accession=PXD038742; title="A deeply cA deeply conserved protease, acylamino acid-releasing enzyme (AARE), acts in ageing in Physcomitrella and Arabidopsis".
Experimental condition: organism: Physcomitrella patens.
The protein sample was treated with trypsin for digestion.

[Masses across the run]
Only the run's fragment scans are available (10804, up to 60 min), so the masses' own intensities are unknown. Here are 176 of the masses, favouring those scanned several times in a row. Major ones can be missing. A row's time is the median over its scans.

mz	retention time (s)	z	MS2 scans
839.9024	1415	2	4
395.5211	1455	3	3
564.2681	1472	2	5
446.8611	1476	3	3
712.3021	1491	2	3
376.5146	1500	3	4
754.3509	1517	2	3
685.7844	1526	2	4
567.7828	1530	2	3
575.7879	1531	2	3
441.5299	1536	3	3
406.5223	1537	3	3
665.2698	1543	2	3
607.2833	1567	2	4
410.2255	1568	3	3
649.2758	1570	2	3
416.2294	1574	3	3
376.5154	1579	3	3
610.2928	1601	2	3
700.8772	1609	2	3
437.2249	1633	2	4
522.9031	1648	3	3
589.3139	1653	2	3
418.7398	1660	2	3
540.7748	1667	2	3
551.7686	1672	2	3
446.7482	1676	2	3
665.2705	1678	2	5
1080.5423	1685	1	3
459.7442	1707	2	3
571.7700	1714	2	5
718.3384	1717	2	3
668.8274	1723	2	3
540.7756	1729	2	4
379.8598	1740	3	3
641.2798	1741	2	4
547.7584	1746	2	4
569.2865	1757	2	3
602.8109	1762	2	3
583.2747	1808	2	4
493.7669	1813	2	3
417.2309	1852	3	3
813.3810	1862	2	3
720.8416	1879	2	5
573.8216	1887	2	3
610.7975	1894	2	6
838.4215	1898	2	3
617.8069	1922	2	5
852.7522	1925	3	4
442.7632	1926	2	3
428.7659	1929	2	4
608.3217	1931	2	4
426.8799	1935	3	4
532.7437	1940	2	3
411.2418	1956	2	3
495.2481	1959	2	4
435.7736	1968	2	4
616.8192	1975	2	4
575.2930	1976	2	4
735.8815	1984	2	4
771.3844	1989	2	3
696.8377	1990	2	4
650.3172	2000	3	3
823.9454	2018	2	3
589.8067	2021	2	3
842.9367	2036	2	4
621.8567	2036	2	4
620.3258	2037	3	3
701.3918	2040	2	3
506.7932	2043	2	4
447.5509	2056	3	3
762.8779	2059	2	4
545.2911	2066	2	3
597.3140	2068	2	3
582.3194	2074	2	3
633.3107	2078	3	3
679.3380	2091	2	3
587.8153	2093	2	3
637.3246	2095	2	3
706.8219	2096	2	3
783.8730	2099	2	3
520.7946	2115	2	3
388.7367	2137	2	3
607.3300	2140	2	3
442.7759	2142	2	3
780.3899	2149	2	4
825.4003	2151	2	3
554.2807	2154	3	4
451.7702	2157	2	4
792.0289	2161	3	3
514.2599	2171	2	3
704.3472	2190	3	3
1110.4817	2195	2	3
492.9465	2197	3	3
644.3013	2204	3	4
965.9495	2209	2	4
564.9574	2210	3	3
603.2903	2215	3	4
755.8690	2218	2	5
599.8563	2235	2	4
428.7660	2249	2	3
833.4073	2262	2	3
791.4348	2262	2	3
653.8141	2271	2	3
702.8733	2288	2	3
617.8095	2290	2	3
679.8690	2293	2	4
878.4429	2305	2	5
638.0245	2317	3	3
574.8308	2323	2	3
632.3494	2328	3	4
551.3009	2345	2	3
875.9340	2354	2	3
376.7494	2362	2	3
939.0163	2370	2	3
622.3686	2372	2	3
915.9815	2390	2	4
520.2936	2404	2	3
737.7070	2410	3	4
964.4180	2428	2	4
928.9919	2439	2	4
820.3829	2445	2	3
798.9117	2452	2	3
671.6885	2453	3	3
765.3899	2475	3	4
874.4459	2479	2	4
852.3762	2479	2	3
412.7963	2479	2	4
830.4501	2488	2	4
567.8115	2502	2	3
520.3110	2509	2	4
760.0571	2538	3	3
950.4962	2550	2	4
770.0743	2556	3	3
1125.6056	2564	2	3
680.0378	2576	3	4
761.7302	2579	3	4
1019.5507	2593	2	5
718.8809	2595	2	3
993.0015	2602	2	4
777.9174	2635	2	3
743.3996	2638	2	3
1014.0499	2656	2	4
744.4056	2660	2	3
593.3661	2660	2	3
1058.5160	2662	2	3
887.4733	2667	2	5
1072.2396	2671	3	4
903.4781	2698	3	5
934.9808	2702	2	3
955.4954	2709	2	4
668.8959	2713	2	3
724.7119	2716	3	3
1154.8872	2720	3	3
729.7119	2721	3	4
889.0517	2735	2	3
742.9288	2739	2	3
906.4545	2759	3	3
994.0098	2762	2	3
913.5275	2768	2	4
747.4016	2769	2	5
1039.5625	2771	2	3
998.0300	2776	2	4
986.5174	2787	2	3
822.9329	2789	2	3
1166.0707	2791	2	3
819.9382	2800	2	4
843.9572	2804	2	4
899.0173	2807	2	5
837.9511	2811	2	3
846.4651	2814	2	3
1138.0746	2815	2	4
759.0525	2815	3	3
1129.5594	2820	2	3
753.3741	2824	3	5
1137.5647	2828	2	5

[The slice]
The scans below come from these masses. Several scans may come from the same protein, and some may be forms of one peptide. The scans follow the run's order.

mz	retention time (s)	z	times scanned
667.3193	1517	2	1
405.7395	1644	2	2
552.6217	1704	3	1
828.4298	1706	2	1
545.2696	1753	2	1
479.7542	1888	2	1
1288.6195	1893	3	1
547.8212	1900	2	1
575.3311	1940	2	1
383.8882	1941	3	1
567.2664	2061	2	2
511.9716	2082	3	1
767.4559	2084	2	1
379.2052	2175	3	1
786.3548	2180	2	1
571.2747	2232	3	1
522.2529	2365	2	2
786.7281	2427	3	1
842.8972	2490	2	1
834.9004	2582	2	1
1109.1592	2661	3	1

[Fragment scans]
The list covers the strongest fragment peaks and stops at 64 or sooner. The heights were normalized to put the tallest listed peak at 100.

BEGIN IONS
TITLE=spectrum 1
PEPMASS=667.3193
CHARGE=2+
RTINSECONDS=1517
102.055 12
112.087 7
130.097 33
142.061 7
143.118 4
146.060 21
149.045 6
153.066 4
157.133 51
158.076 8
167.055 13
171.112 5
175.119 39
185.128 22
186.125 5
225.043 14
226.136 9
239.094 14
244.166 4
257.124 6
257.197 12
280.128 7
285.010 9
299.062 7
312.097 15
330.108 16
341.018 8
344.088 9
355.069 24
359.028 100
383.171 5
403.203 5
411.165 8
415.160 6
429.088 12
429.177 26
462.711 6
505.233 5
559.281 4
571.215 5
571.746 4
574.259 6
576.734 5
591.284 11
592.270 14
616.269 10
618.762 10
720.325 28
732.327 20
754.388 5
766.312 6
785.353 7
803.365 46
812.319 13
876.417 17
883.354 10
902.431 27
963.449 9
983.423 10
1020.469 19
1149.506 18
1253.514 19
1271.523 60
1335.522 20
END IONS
Likeliest peptide: AIEGSGVETSNGGR
Estimated confidence: confident
Annotated peaks: 175.119 y1+, 403.203 y4+, 591.284 y6+, 720.325 y7+, 876.417 y9+, 963.449 y10+, 1020.469 y11+, 1149.506 y12+, 185.128 b2+, 574.259 y6-NH3+, 157.133 a2+, 102.055 E immonium, 112.087 R-NH3 immonium

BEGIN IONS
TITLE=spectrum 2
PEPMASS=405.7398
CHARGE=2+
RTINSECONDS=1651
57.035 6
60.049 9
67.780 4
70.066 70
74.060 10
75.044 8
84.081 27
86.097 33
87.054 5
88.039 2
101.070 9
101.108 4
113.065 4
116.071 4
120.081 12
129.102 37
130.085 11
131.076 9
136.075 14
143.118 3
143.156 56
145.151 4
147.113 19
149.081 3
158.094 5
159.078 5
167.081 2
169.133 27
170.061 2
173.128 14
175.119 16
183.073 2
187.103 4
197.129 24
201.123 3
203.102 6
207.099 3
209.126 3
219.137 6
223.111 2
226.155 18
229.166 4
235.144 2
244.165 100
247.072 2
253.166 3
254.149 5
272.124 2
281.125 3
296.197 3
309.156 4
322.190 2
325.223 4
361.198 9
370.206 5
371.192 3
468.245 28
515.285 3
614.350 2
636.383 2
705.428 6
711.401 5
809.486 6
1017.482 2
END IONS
Likeliest peptide: VPVGVDPK
Estimated confidence: confident
Annotated peaks: 147.113 y1+, 244.165 y2+, 515.285 y5+, 614.350 y6+, 711.401 y7+, 197.129 b2+, 296.197 b3+, 129.102 y1-H2O+, 130.085 y1-NH3+, 226.155 y2-H2O+, 169.133 a2+, 254.149 internal-PVG, 272.124 internal-GVD, 371.192 internal-VGVD, 468.245 internal-PVGVD, 70.066 P immonium, 84.081 K-NH3 immonium, 88.039 D immonium, 101.108 K immonium

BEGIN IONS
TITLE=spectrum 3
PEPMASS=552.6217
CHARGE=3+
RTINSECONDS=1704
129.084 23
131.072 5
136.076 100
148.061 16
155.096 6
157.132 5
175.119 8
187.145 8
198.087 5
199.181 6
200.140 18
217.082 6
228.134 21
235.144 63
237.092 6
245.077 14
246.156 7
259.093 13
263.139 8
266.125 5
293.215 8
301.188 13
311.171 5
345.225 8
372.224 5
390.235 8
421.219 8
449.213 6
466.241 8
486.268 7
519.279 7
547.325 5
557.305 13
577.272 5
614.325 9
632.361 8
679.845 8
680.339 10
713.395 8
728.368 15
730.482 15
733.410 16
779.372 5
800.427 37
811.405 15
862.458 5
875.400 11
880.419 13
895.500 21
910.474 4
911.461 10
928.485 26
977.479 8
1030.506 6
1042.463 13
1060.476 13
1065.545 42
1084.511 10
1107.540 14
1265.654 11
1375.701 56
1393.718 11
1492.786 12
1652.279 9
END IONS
Likeliest peptide: YVQSLHQSVQNAGPK
Estimated confidence: confident
Annotated peaks: 301.188 y3+, 372.224 y4+, 486.268 y5+, 614.325 y6+, 713.395 y7+, 800.427 y8+, 928.485 y9+, 1065.545 y10+, 1265.654 y12+, 1393.718 y13+, 1492.786 y14+, 263.139 b2+, 728.368 b6+, 910.474 y9-H2O+, 911.461 y9-NH3+, 1375.701 y13-H2O+, 235.144 a2+, 200.140 internal-VQ-CO, 228.134 internal-VQ, 266.125 internal-HQ, 466.241 internal-QSLH, 136.076 Y immonium

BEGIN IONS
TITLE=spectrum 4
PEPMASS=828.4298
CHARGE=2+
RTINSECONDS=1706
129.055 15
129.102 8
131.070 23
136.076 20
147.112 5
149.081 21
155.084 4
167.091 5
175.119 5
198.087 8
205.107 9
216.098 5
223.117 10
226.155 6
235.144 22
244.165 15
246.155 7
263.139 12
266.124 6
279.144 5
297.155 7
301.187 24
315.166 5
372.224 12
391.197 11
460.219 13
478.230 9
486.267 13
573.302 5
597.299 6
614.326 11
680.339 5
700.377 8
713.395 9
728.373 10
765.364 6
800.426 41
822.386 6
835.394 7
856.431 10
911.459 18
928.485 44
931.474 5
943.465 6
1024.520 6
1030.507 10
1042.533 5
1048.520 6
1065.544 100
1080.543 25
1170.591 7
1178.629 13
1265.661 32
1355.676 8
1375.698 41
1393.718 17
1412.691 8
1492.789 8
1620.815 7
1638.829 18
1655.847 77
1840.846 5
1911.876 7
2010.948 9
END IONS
The same neutral mass as scan 3, in a different charge state and at about the same time. The peaks in common include scan 3's y6+, y7+, y8+, y9+, y10+, y12+, y13+ and y14+.
Likeliest peptide: YVQSLHQSVQNAGPK
Estimated confidence: confident
Annotated peaks: 147.112 y1+, 244.165 y2+, 301.187 y3+, 372.224 y4+, 486.267 y5+, 614.326 y6+, 713.395 y7+, 800.426 y8+, 928.485 y9+, 1065.544 y10+, 1178.629 y11+, 1265.661 y12+, 1393.718 y13+, 1492.789 y14+, 263.139 b2+, 391.197 b3+, 478.230 b4+, 728.373 b6+, 856.431 b7+, 943.465 b8+, 1042.533 b9+, 1170.591 b10+, 1355.676 b12+, 1412.691 b13+, 129.102 y1-H2O+, 226.155 y2-H2O+, 597.299 y6-NH3+, 911.459 y9-NH3+, 1048.520 y10-NH3+, 1375.698 y13-H2O+, 460.219 b4-H2O+, 573.302 b5-H2O+, 1024.520 b9-H2O+, 235.144 a2+, 700.377 a6+, 1655.847 precursor+, 198.087 internal-QS-H2O, 216.098 internal-QS, 266.124 internal-HQ, 297.155 internal-VQS-H2O, 315.166 internal-VQS, 136.076 Y immonium

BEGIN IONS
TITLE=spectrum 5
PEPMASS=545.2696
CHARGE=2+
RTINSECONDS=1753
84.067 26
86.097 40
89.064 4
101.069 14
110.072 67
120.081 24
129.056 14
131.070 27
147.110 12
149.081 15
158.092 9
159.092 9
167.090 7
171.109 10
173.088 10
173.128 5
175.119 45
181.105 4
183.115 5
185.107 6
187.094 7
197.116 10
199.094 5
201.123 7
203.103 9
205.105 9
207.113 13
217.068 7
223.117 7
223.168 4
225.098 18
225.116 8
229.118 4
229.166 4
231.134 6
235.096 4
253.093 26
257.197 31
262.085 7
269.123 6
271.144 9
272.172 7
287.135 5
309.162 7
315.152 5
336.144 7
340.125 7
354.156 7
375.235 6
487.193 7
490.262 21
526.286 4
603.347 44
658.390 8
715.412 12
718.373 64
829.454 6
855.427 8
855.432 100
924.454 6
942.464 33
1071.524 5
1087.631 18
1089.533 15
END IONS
Likeliest peptide: FSHDLSVER
Estimated confidence: confident
Annotated peaks: 175.119 y1+, 490.262 y4+, 603.347 y5+, 718.373 y6+, 855.432 y7+, 942.464 y8+, 487.193 b4+, 158.092 y1-NH3+, 287.135 y2-NH3+, 924.454 y8-H2O+, 354.156 b3-H2O+, 235.096 b4-H2O++, 207.113 a2+, 1089.533 precursor+, 173.128 internal-LS-CO, 201.123 internal-LS, 225.098 internal-SH, 229.118 internal-DL, 253.093 internal-HD, 340.125 internal-SHD, 86.097 L/I immonium, 110.072 H immonium, 120.081 F immonium

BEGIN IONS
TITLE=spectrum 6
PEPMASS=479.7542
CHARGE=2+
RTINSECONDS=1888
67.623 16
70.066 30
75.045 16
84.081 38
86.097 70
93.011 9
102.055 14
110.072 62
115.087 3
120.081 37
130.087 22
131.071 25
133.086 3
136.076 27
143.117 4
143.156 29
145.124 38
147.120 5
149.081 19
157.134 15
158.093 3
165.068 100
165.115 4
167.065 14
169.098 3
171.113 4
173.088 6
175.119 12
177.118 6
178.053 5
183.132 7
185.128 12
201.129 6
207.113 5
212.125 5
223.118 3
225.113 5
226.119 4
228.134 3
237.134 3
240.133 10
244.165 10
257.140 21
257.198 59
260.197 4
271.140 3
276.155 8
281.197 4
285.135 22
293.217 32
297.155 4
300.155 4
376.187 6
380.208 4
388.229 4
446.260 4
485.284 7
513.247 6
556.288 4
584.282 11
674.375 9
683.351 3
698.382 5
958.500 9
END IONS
Likeliest peptide: HFLDAVEK
Estimated confidence: probable
Annotated peaks: 276.155 y2+, 446.260 y4+, 674.375 y6+, 285.135 b2+, 513.247 b4+, 584.282 b5+, 683.351 b6+, 130.087 y1-NH3+, 380.208 b3-H2O+, 257.140 a2+, 556.288 a5+, 958.500 precursor+, 300.155 internal-LDA, 376.187 internal-FLD, 84.081 K-NH3 immonium, 86.097 L/I immonium, 102.055 E immonium, 110.072 H immonium, 120.081 F immonium

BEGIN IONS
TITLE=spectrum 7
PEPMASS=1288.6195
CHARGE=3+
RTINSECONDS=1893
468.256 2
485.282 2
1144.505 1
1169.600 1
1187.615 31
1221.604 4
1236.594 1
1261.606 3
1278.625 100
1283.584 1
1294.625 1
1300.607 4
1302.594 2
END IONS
Likeliest peptide: unknown

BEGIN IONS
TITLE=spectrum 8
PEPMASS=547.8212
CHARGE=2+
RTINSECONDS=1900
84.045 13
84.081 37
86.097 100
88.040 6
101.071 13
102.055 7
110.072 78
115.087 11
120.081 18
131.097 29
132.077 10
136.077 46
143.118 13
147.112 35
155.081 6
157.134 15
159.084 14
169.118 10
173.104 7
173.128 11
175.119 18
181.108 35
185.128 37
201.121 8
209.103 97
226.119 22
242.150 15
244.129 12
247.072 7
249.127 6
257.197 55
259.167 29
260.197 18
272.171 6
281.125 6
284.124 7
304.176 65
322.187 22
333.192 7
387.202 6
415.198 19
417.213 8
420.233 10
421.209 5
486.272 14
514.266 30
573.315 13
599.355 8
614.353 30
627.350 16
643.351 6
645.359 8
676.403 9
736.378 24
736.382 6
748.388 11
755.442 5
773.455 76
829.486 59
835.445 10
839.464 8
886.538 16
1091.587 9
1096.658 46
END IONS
Likeliest peptide: HALPPGYVLK
Estimated confidence: confident
Annotated peaks: 147.112 y1+, 260.197 y2+, 676.403 y6+, 773.455 y7+, 886.538 y8+, 209.103 b2+, 322.187 b3+, 573.315 b6+, 736.378 b7+, 835.445 b8+, 304.176 b3-H2O+, 181.108 a2+, 155.081 internal-PG, 157.134 internal-AL-CO, 185.128 internal-AL, 415.198 internal-PPGY, 417.213 internal-PGYV, 514.266 internal-PPGYV, 627.350 internal-PPGYVL, 84.081 K-NH3 immonium, 86.097 L/I immonium, 110.072 H immonium, 136.077 Y immonium

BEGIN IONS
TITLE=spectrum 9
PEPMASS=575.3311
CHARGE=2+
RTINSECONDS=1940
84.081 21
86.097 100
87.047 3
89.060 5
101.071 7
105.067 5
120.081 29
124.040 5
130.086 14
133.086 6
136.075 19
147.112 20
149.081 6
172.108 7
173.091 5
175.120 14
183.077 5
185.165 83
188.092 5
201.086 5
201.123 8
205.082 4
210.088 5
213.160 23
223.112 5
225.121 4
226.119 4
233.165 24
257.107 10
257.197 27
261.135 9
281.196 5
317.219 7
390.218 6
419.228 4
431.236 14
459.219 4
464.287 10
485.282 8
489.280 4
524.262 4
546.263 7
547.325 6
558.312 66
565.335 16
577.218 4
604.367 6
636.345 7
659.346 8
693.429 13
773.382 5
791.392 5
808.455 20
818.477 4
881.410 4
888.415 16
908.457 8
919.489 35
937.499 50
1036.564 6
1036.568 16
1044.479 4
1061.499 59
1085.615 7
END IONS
Likeliest peptide: LVEDKTFGLK
Estimated confidence: confident
Annotated peaks: 147.112 y1+, 317.219 y3+, 464.287 y4+, 565.335 y5+, 693.429 y6+, 808.455 y7+, 937.499 y8+, 1036.568 y9+, 213.160 b2+, 130.086 y1-NH3+, 547.325 y5-H2O+, 919.489 y8-H2O+, 185.165 a2+, 419.228 internal-TFGL, 84.081 K-NH3 immonium, 86.097 L/I immonium, 120.081 F immonium

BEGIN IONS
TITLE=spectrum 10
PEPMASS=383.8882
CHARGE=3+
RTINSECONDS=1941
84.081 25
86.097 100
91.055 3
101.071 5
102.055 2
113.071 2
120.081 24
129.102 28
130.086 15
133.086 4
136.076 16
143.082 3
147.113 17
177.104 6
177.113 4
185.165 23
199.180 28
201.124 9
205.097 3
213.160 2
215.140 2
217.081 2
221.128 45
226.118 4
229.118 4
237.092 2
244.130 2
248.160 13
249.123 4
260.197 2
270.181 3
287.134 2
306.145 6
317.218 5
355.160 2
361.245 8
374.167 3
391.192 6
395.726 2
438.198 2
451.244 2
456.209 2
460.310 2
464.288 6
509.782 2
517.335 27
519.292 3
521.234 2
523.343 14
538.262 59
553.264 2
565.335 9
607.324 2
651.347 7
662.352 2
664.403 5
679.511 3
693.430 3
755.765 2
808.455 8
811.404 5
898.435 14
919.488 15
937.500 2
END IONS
The same neutral mass as scan 9, at another charge and at about the same time. The peaks in common include that scan's b2+, y1+, y3+, y4+, y5+, y6+, y7+ and y8+.
Likeliest peptide: LVEDKTFGLK
Estimated confidence: confident
Annotated peaks: 147.113 y1+, 260.197 y2+, 317.218 y3+, 464.288 y4+, 565.335 y5+, 693.430 y6+, 808.455 y7+, 937.500 y8+, 213.160 b2+, 129.102 y1-H2O+, 130.086 y1-NH3+, 395.726 y7-H2O++, 919.488 y8-H2O+, 509.782 y9-H2O++, 185.165 a2+, 306.145 internal-TFG, 84.081 K-NH3 immonium, 86.097 L/I immonium, 102.055 E immonium, 120.081 F immonium

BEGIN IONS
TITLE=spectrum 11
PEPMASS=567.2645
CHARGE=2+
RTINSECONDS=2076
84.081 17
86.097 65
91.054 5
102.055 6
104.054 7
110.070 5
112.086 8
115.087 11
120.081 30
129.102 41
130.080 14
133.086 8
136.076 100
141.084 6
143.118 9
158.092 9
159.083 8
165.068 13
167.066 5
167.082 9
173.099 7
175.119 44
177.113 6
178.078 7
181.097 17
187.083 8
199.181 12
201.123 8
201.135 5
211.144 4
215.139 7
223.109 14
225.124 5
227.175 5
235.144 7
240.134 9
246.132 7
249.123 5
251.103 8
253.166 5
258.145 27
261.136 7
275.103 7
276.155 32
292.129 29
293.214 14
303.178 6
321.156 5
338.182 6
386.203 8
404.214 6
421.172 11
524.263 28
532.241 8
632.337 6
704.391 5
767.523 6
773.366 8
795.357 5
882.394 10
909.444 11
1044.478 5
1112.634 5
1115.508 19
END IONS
Likeliest peptide: not identified

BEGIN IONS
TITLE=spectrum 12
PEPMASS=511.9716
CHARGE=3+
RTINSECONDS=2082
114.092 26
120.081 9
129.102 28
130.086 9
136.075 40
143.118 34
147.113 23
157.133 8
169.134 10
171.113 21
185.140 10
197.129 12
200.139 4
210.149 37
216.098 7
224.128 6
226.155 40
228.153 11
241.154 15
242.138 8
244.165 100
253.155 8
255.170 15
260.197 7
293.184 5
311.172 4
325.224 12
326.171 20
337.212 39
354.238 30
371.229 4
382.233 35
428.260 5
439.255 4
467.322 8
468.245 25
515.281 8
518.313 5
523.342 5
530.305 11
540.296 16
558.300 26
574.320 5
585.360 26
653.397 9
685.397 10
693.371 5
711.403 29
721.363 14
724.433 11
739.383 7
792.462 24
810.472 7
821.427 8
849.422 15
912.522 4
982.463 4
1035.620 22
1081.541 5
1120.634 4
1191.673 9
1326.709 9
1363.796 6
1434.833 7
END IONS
Relative to scan 2, this peptide measures about 723.43 Da heavier. Shared peaks include that scan's y1+, y2+, y5+ and y7+.
Likeliest peptide: VAISQPKVPVGVDPK
Estimated confidence: confident
Annotated peaks: 147.113 y1+, 244.165 y2+, 515.281 y5+, 711.403 y7+, 810.472 y8+, 1035.620 y10+, 518.313 y10++, 1363.796 y13+, 1434.833 y14+, 171.113 b2+, 371.229 b4+, 724.433 b7+, 129.102 y1-H2O+, 130.086 y1-NH3+, 226.155 y2-H2O+, 792.462 y8-H2O+, 685.397 b14-H2O++, 143.118 a2+, 325.224 internal-PKV, 468.245 internal-PVGVD

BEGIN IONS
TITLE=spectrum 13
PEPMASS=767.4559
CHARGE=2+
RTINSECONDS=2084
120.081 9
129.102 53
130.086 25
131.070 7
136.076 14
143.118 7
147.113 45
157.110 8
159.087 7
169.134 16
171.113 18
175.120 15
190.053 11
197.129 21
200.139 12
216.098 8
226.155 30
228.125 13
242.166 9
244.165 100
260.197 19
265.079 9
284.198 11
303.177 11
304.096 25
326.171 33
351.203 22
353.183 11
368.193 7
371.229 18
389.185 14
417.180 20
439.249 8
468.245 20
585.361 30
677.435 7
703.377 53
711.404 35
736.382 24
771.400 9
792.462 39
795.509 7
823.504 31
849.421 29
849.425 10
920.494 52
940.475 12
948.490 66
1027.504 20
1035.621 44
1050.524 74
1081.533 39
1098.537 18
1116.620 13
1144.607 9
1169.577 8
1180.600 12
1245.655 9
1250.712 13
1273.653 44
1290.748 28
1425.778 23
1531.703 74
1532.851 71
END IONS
The same neutral mass as scan 12, at another charge and at about the same time. Shared peaks include that scan's b2+, b4+, y1+, y2+, y7+ and y10+.
Likeliest peptide: VAISQPKVPVGVDPK
Estimated confidence: confident
Annotated peaks: 147.113 y1+, 244.165 y2+, 711.404 y7+, 1035.621 y10+, 1250.712 y12+, 171.113 b2+, 284.198 b3+, 371.229 b4+, 823.504 b8+, 1290.748 b13+, 129.102 y1-H2O+, 130.086 y1-NH3+, 226.155 y2-H2O+, 792.462 y8-H2O+, 143.118 a2+, 795.509 a8+, 468.245 internal-PVGVD

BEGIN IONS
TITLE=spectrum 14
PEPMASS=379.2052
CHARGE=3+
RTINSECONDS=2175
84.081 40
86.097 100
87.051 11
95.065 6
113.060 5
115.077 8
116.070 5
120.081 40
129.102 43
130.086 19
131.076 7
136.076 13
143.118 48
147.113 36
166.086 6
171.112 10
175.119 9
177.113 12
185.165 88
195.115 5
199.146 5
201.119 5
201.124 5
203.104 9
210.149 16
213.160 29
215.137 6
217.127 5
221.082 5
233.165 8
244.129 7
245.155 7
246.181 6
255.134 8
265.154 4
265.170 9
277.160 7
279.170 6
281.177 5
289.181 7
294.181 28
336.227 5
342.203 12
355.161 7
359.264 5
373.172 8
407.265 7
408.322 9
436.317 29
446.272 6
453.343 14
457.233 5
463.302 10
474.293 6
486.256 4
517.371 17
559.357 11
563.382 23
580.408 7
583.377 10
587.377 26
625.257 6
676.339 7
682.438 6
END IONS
Likeliest peptide: DKELNELFK
Estimated confidence: confident
Annotated peaks: 147.113 y1+, 294.181 y2+, 407.265 y3+, 244.129 b2+, 373.172 b3+, 486.256 b4+, 129.102 y1-H2O+, 130.086 y1-NH3+, 355.161 b3-H2O+, 84.081 K-NH3 immonium, 86.097 L/I immonium, 120.081 F immonium

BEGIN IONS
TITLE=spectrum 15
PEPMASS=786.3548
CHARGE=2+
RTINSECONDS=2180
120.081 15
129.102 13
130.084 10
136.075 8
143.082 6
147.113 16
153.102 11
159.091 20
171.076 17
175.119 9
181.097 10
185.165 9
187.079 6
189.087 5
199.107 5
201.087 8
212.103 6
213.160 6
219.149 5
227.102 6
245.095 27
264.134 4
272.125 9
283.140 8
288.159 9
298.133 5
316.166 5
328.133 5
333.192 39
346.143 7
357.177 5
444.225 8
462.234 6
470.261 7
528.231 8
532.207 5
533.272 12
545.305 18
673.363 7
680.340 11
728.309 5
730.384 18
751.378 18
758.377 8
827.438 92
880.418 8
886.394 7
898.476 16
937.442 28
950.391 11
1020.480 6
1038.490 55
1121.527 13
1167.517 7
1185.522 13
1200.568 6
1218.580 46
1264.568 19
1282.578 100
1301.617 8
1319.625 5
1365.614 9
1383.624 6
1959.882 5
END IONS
Likeliest peptide: TSTPM[Oxidation]TGEAFAEWK
Estimated confidence: confident
Annotated peaks: 147.113 y1+, 333.192 y2+, 462.234 y3+, 533.272 y4+, 680.340 y5+, 751.378 y6+, 880.418 y7+, 937.442 y8+, 1038.490 y9+, 1185.522 y10+, 1282.578 y11+, 1383.624 y12+, 189.087 b2+, 129.102 y1-H2O+, 130.084 y1-NH3+, 316.166 y2-NH3+, 444.225 y3-H2O+, 1020.480 y9-H2O+, 1121.527 y10-CH4SO+, 1167.517 y10-H2O+, 1218.580 y11-CH4SO+, 1264.568 y11-H2O+, 1319.625 y12-CH4SO+, 1365.614 y12-H2O+, 171.076 b2-H2O+, 272.125 b3-H2O+, 181.097 internal-TP-H2O, 199.107 internal-TP, 201.087 internal-EA, 245.095 internal-PM[Oxidation], 328.133 internal-TPM[Oxidation]-H2O, 346.143 internal-TPM[Oxidation], 532.207 internal-PM[Oxidation]TGE, 120.081 F immonium, 159.091 W immonium

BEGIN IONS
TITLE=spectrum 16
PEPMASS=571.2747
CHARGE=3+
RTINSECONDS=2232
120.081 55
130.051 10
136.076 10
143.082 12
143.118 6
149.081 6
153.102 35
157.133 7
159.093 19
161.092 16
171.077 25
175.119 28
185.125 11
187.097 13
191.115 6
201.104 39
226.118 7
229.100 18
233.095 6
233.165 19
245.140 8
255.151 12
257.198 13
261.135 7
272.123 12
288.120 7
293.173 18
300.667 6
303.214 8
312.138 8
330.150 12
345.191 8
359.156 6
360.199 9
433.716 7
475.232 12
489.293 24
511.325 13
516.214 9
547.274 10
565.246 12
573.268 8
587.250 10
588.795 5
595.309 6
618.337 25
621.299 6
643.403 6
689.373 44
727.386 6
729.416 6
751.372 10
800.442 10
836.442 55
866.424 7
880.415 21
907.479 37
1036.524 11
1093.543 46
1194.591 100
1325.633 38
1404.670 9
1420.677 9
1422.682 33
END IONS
Likeliest peptide: TSTPMTGEAFAEWKR
Estimated confidence: confident
Annotated peaks: 175.119 y1+, 303.214 y2+, 489.293 y3+, 618.337 y4+, 689.373 y5+, 345.191 y5++, 836.442 y6+, 907.479 y7+, 1036.524 y8+, 1093.543 y9+, 547.274 y9++, 1194.591 y10+, 1325.633 y11+, 1422.682 y12+, 300.667 y4-H2O++, 588.795 y10-H2O++, 1404.670 y12-H2O+, 171.077 b2-H2O+, 272.123 b3-H2O+, 161.092 a2+, 201.104 internal-PM-CO, 229.100 internal-PM, 233.095 internal-MT, 288.120 internal-TGE, 312.138 internal-TPM-H2O, 330.150 internal-TPM, 359.156 internal-TGEA, 516.214 internal-PMTGE, 587.250 internal-PMTGEA, 120.081 F immonium, 159.093 W immonium

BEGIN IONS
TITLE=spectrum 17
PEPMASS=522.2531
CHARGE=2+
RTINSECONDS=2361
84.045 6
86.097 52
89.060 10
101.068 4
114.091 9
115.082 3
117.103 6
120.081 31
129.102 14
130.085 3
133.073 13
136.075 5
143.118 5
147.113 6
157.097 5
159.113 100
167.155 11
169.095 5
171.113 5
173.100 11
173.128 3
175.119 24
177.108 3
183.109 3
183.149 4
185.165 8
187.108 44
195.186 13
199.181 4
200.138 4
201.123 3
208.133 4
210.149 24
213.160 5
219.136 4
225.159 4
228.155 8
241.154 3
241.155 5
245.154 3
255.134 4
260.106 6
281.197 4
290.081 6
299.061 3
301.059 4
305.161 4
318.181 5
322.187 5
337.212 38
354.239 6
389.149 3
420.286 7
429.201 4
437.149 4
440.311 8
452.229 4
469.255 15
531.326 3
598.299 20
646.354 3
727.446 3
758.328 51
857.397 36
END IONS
Likeliest peptide: SVVC[Carbamidomethyl]EFFR
Estimated confidence: confident
Annotated peaks: 175.119 y1+, 322.187 y2+, 469.255 y3+, 598.299 y4+, 758.328 y5+, 857.397 y6+, 429.201 y6++, 187.108 b2+, 305.161 y2-NH3+, 452.229 y3-NH3+, 169.095 b2-H2O+, 159.113 a2+, 260.106 internal-VC[Carbamidomethyl], 290.081 internal-C[Carbamidomethyl]E, 389.149 internal-VC[Carbamidomethyl]E, 437.149 internal-C[Carbamidomethyl]EF, 84.045 E-H2O immonium, 120.081 F immonium

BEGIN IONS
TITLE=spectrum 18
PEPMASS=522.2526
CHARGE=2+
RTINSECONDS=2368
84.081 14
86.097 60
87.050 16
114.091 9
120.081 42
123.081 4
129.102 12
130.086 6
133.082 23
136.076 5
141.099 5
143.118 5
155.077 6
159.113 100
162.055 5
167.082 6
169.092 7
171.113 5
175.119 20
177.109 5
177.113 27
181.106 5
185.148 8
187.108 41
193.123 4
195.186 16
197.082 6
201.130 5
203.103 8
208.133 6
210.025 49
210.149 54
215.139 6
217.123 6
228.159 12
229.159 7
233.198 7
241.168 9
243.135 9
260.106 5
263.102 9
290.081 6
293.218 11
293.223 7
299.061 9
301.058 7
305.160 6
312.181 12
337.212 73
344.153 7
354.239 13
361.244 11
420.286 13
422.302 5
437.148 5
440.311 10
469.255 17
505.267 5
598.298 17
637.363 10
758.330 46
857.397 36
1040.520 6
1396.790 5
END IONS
The same precursor as scan 17 and at about the same time. Shared peaks include that scan's b2+, y1+, y3+, y4+, y5+ and y6+.
Likeliest peptide: SVVC[Carbamidomethyl]EFFR
Estimated confidence: confident
Annotated peaks: 175.119 y1+, 469.255 y3+, 598.298 y4+, 758.330 y5+, 857.397 y6+, 187.108 b2+, 305.160 y2-NH3+, 159.113 a2+, 437.148 internal-C[Carbamidomethyl]EF, 120.081 F immonium

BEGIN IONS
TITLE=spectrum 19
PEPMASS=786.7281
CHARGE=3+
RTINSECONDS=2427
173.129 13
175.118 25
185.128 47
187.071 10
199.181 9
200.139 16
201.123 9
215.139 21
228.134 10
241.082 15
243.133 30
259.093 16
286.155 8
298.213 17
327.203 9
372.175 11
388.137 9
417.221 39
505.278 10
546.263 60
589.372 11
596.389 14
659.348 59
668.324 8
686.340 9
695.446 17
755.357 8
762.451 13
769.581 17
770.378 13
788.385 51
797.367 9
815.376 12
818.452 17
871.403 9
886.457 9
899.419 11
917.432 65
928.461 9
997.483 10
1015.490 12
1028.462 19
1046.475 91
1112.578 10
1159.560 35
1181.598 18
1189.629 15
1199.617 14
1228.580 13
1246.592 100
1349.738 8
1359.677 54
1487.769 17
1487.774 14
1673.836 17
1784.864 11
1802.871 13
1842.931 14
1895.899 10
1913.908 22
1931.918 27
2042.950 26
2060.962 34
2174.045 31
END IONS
Likeliest peptide: ALLEEEGEKLSIEEEIENQR
Estimated confidence: confident
Annotated peaks: 175.118 y1+, 417.221 y3+, 546.263 y4+, 659.348 y5+, 788.385 y6+, 917.432 y7+, 1046.475 y8+, 1159.560 y9+, 1246.592 y10+, 1359.677 y11+, 1487.769 y12+, 1673.836 y14+, 1802.871 y15+, 1931.918 y16+, 2060.962 y17+, 2174.045 y18+, 185.128 b2+, 298.213 b3+, 871.403 b8+, 1112.578 b10+, 1199.617 b11+, 770.378 y6-H2O+, 899.419 y7-H2O+, 1028.462 y8-H2O+, 1228.580 y10-H2O+, 1784.864 y15-H2O+, 1913.908 y16-H2O+, 2042.950 y17-H2O+, 1181.598 b11-H2O+, 173.129 internal-LS-CO, 187.071 internal-EG, 201.123 internal-LS, 215.139 internal-LE-CO, 241.082 internal-EE-H2O, 243.133 internal-LE, 259.093 internal-EE, 372.175 internal-LEE, 388.137 internal-EEE

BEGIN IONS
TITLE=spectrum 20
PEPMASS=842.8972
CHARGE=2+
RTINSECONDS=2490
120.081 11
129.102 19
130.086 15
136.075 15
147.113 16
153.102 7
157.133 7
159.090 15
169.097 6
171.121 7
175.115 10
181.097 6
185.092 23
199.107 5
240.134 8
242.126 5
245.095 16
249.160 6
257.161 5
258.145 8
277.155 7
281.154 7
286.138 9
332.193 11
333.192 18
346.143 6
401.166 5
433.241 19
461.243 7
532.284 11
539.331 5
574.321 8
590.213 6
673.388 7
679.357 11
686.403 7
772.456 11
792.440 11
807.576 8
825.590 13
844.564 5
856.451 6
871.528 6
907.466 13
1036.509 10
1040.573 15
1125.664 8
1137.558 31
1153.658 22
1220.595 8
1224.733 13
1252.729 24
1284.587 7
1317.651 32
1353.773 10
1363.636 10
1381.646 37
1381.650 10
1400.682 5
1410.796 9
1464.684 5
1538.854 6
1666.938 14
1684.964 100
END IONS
Likeliest peptide: TTTPM[Oxidation]TEDLFAQWK
Estimated confidence: confident
Annotated peaks: 147.113 y1+, 333.192 y2+, 532.284 y4+, 679.357 y5+, 792.440 y6+, 907.466 y7+, 1036.509 y8+, 1137.558 y9+, 1284.587 y10+, 1381.646 y11+, 129.102 y1-H2O+, 130.086 y1-NH3+, 1220.595 y10-CH4SO+, 1317.651 y11-CH4SO+, 1363.636 y11-H2O+, 1464.684 y12-H2O+, 185.092 b2-H2O+, 286.138 b3-H2O+, 346.143 internal-TPM[Oxidation], 590.213 internal-PM[Oxidation]TED, 120.081 F immonium, 159.090 W immonium
Probably mixed in: ALEGTIRDIALVTGQK (2+), giving 332.193 y3+, 433.241 y4+, 856.451 b8+, 1040.573 b10+, 1153.658 b11+, 1252.729 b12+, 1353.773 b13+, 1410.796 b14+, 1538.854 b15+

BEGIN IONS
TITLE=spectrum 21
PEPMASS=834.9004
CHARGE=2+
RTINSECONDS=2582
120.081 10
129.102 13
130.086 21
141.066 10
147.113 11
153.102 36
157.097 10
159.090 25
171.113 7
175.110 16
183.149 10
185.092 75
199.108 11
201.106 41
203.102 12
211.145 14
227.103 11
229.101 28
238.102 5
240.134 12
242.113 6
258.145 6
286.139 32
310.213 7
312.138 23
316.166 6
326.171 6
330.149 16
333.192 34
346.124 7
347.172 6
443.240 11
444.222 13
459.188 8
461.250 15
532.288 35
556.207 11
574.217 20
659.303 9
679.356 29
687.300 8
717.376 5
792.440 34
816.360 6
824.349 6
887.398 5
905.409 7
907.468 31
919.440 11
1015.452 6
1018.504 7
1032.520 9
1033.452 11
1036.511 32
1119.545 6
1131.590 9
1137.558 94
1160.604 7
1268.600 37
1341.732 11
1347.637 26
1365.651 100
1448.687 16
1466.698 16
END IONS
Compared with scan 20, the neutral mass is about 15.99 Da lighter. The peaks in common include scan 20's y1+, y2+, y4+, y5+, y6+, y7+, y8+ and y9+. Shifted by that mass: scan 20's y10+ to 1268.600, y11+ to 1365.651.
Likeliest peptide: TTTPMTEDLFAQWK
Estimated confidence: confident
Annotated peaks: 147.113 y1+, 333.192 y2+, 461.250 y3+, 532.288 y4+, 679.356 y5+, 792.440 y6+, 907.468 y7+, 1036.511 y8+, 1137.558 y9+, 1268.600 y10+, 1365.651 y11+, 1466.698 y12+, 203.102 b2+, 129.102 y1-H2O+, 130.086 y1-NH3+, 316.166 y2-NH3+, 443.240 y3-H2O+, 444.222 y3-NH3+, 1018.504 y8-H2O+, 1119.545 y9-H2O+, 1347.637 y11-H2O+, 1448.687 y12-H2O+, 185.092 b2-H2O+, 286.139 b3-H2O+, 175.110 a2+, 171.113 internal-TP-CO, 199.108 internal-TP, 201.106 internal-PM-CO, 229.101 internal-PM, 312.138 internal-TPM-H2O, 330.149 internal-TPM, 346.124 internal-TED, 347.172 internal-FAQ, 459.188 internal-PMTE, 574.217 internal-PMTED, 687.300 internal-PMTEDL, 120.081 F immonium, 159.090 W immonium

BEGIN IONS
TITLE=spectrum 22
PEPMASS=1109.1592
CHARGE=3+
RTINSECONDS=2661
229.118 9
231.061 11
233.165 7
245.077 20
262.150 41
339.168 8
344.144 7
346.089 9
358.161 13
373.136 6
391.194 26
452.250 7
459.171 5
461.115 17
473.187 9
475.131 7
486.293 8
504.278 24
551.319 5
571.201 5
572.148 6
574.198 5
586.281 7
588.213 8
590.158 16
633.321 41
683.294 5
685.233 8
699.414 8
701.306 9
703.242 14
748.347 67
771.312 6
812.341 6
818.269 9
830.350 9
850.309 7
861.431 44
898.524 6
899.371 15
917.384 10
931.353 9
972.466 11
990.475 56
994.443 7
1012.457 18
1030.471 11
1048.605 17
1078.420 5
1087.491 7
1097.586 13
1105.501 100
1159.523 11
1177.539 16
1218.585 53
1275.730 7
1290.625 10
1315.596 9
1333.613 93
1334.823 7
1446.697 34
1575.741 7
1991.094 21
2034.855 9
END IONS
Likeliest peptide: AGISEQDESLFIDDDDELDLDELDELESR
Estimated confidence: confident
Annotated peaks: 262.150 y2+, 391.194 y3+, 504.278 y4+, 633.321 y5+, 748.347 y6+, 861.431 y7+, 990.475 y8+, 1105.501 y9+, 1218.585 y10+, 1333.613 y11+, 1446.697 y12+, 1575.741 y13+, 586.281 b6+, 701.306 b7+, 830.350 b8+, 917.384 b9+, 1030.471 b10+, 1177.539 b11+, 1290.625 b12+, 972.466 y8-H2O+, 1087.491 y9-H2O+, 1315.596 y11-H2O+, 683.294 b7-H2O+, 812.341 b8-H2O+, 899.371 b9-H2O+, 1012.457 b10-H2O+, 1159.523 b11-H2O+, 229.118 internal-ID, 231.061 internal-DD, 245.077 internal-DE, 344.144 internal-IDD, 346.089 internal-DDD, 358.161 internal-DEL, 373.136 internal-EQD, 459.171 internal-IDDD, 461.115 internal-DDDD, 473.187 internal-DDEL, 475.131 internal-DDDE

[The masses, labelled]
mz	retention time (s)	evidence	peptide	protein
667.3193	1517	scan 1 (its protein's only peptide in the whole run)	AIEGSGVETSNGGR	Uncharacterized protein (A9S242) (rests on one peptide)
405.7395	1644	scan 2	VPVGVDPK	C3H1-type domain-containing protein (A0A2K1KG62)
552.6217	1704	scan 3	YVQSLHQSVQNAGPK	C3H1-type domain-containing protein (A0A2K1KG62)
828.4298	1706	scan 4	YVQSLHQSVQNAGPK	C3H1-type domain-containing protein (A0A2K1KG62)
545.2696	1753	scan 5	FSHDLSVER	C3H1-type domain-containing protein (A0A2K1KG62)
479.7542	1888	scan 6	HFLDAVEK	C3H1-type domain-containing protein (A0A2K1KG62)
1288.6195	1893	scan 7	unlabelled	-
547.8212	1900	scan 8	HALPPGYVLK	C3H1-type domain-containing protein (A0A2K1KG62)
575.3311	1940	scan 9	LVEDKTFGLK	C3H1-type domain-containing protein (A0A2K1KG62)
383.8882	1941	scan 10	LVEDKTFGLK	C3H1-type domain-containing protein (A0A2K1KG62)
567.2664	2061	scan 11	unlabelled	-
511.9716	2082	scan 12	VAISQPKVPVGVDPK	C3H1-type domain-containing protein (A0A2K1KG62)
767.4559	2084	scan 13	VAISQPKVPVGVDPK	C3H1-type domain-containing protein (A0A2K1KG62)
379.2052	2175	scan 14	DKELNELFK	C3H1-type domain-containing protein (A0A2K1KG62)
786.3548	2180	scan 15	TSTPM[Oxidation]TGEAFAEWK	C3H1-type domain-containing protein (A0A2K1KG62)
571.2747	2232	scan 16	TSTPMTGEAFAEWKR	C3H1-type domain-containing protein (A0A2K1KG62)
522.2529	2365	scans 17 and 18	SVVC[Carbamidomethyl]EFFR	a variant or close relative of C3H1-type domain-containing protein (A0A2K1KG62)
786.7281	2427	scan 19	ALLEEEGEKLSIEEEIENQR	C3H1-type domain-containing protein (A0A2K1KG62)
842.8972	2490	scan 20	TTTPM[Oxidation]TEDLFAQWK	a variant or close relative of C3H1-type domain-containing protein (A0A2K1KG62)
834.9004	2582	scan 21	TTTPMTEDLFAQWK	a variant or close relative of C3H1-type domain-containing protein (A0A2K1KG62)
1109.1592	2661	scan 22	AGISEQDESLFIDDDDELDLDELDELESR	C3H1-type domain-containing protein (A0A2K1KG62)

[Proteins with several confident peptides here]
- Scans 2, 3, 4, 5, 6, 8, 9, 10, 12, 13, 14, 15, 16, 17, 18, 19, 20, 21 and 22: 14 peptides of C3H1-type domain-containing protein (LOC112284109, A0A2K1KG62, Physcomitrium patens) or of its close relatives.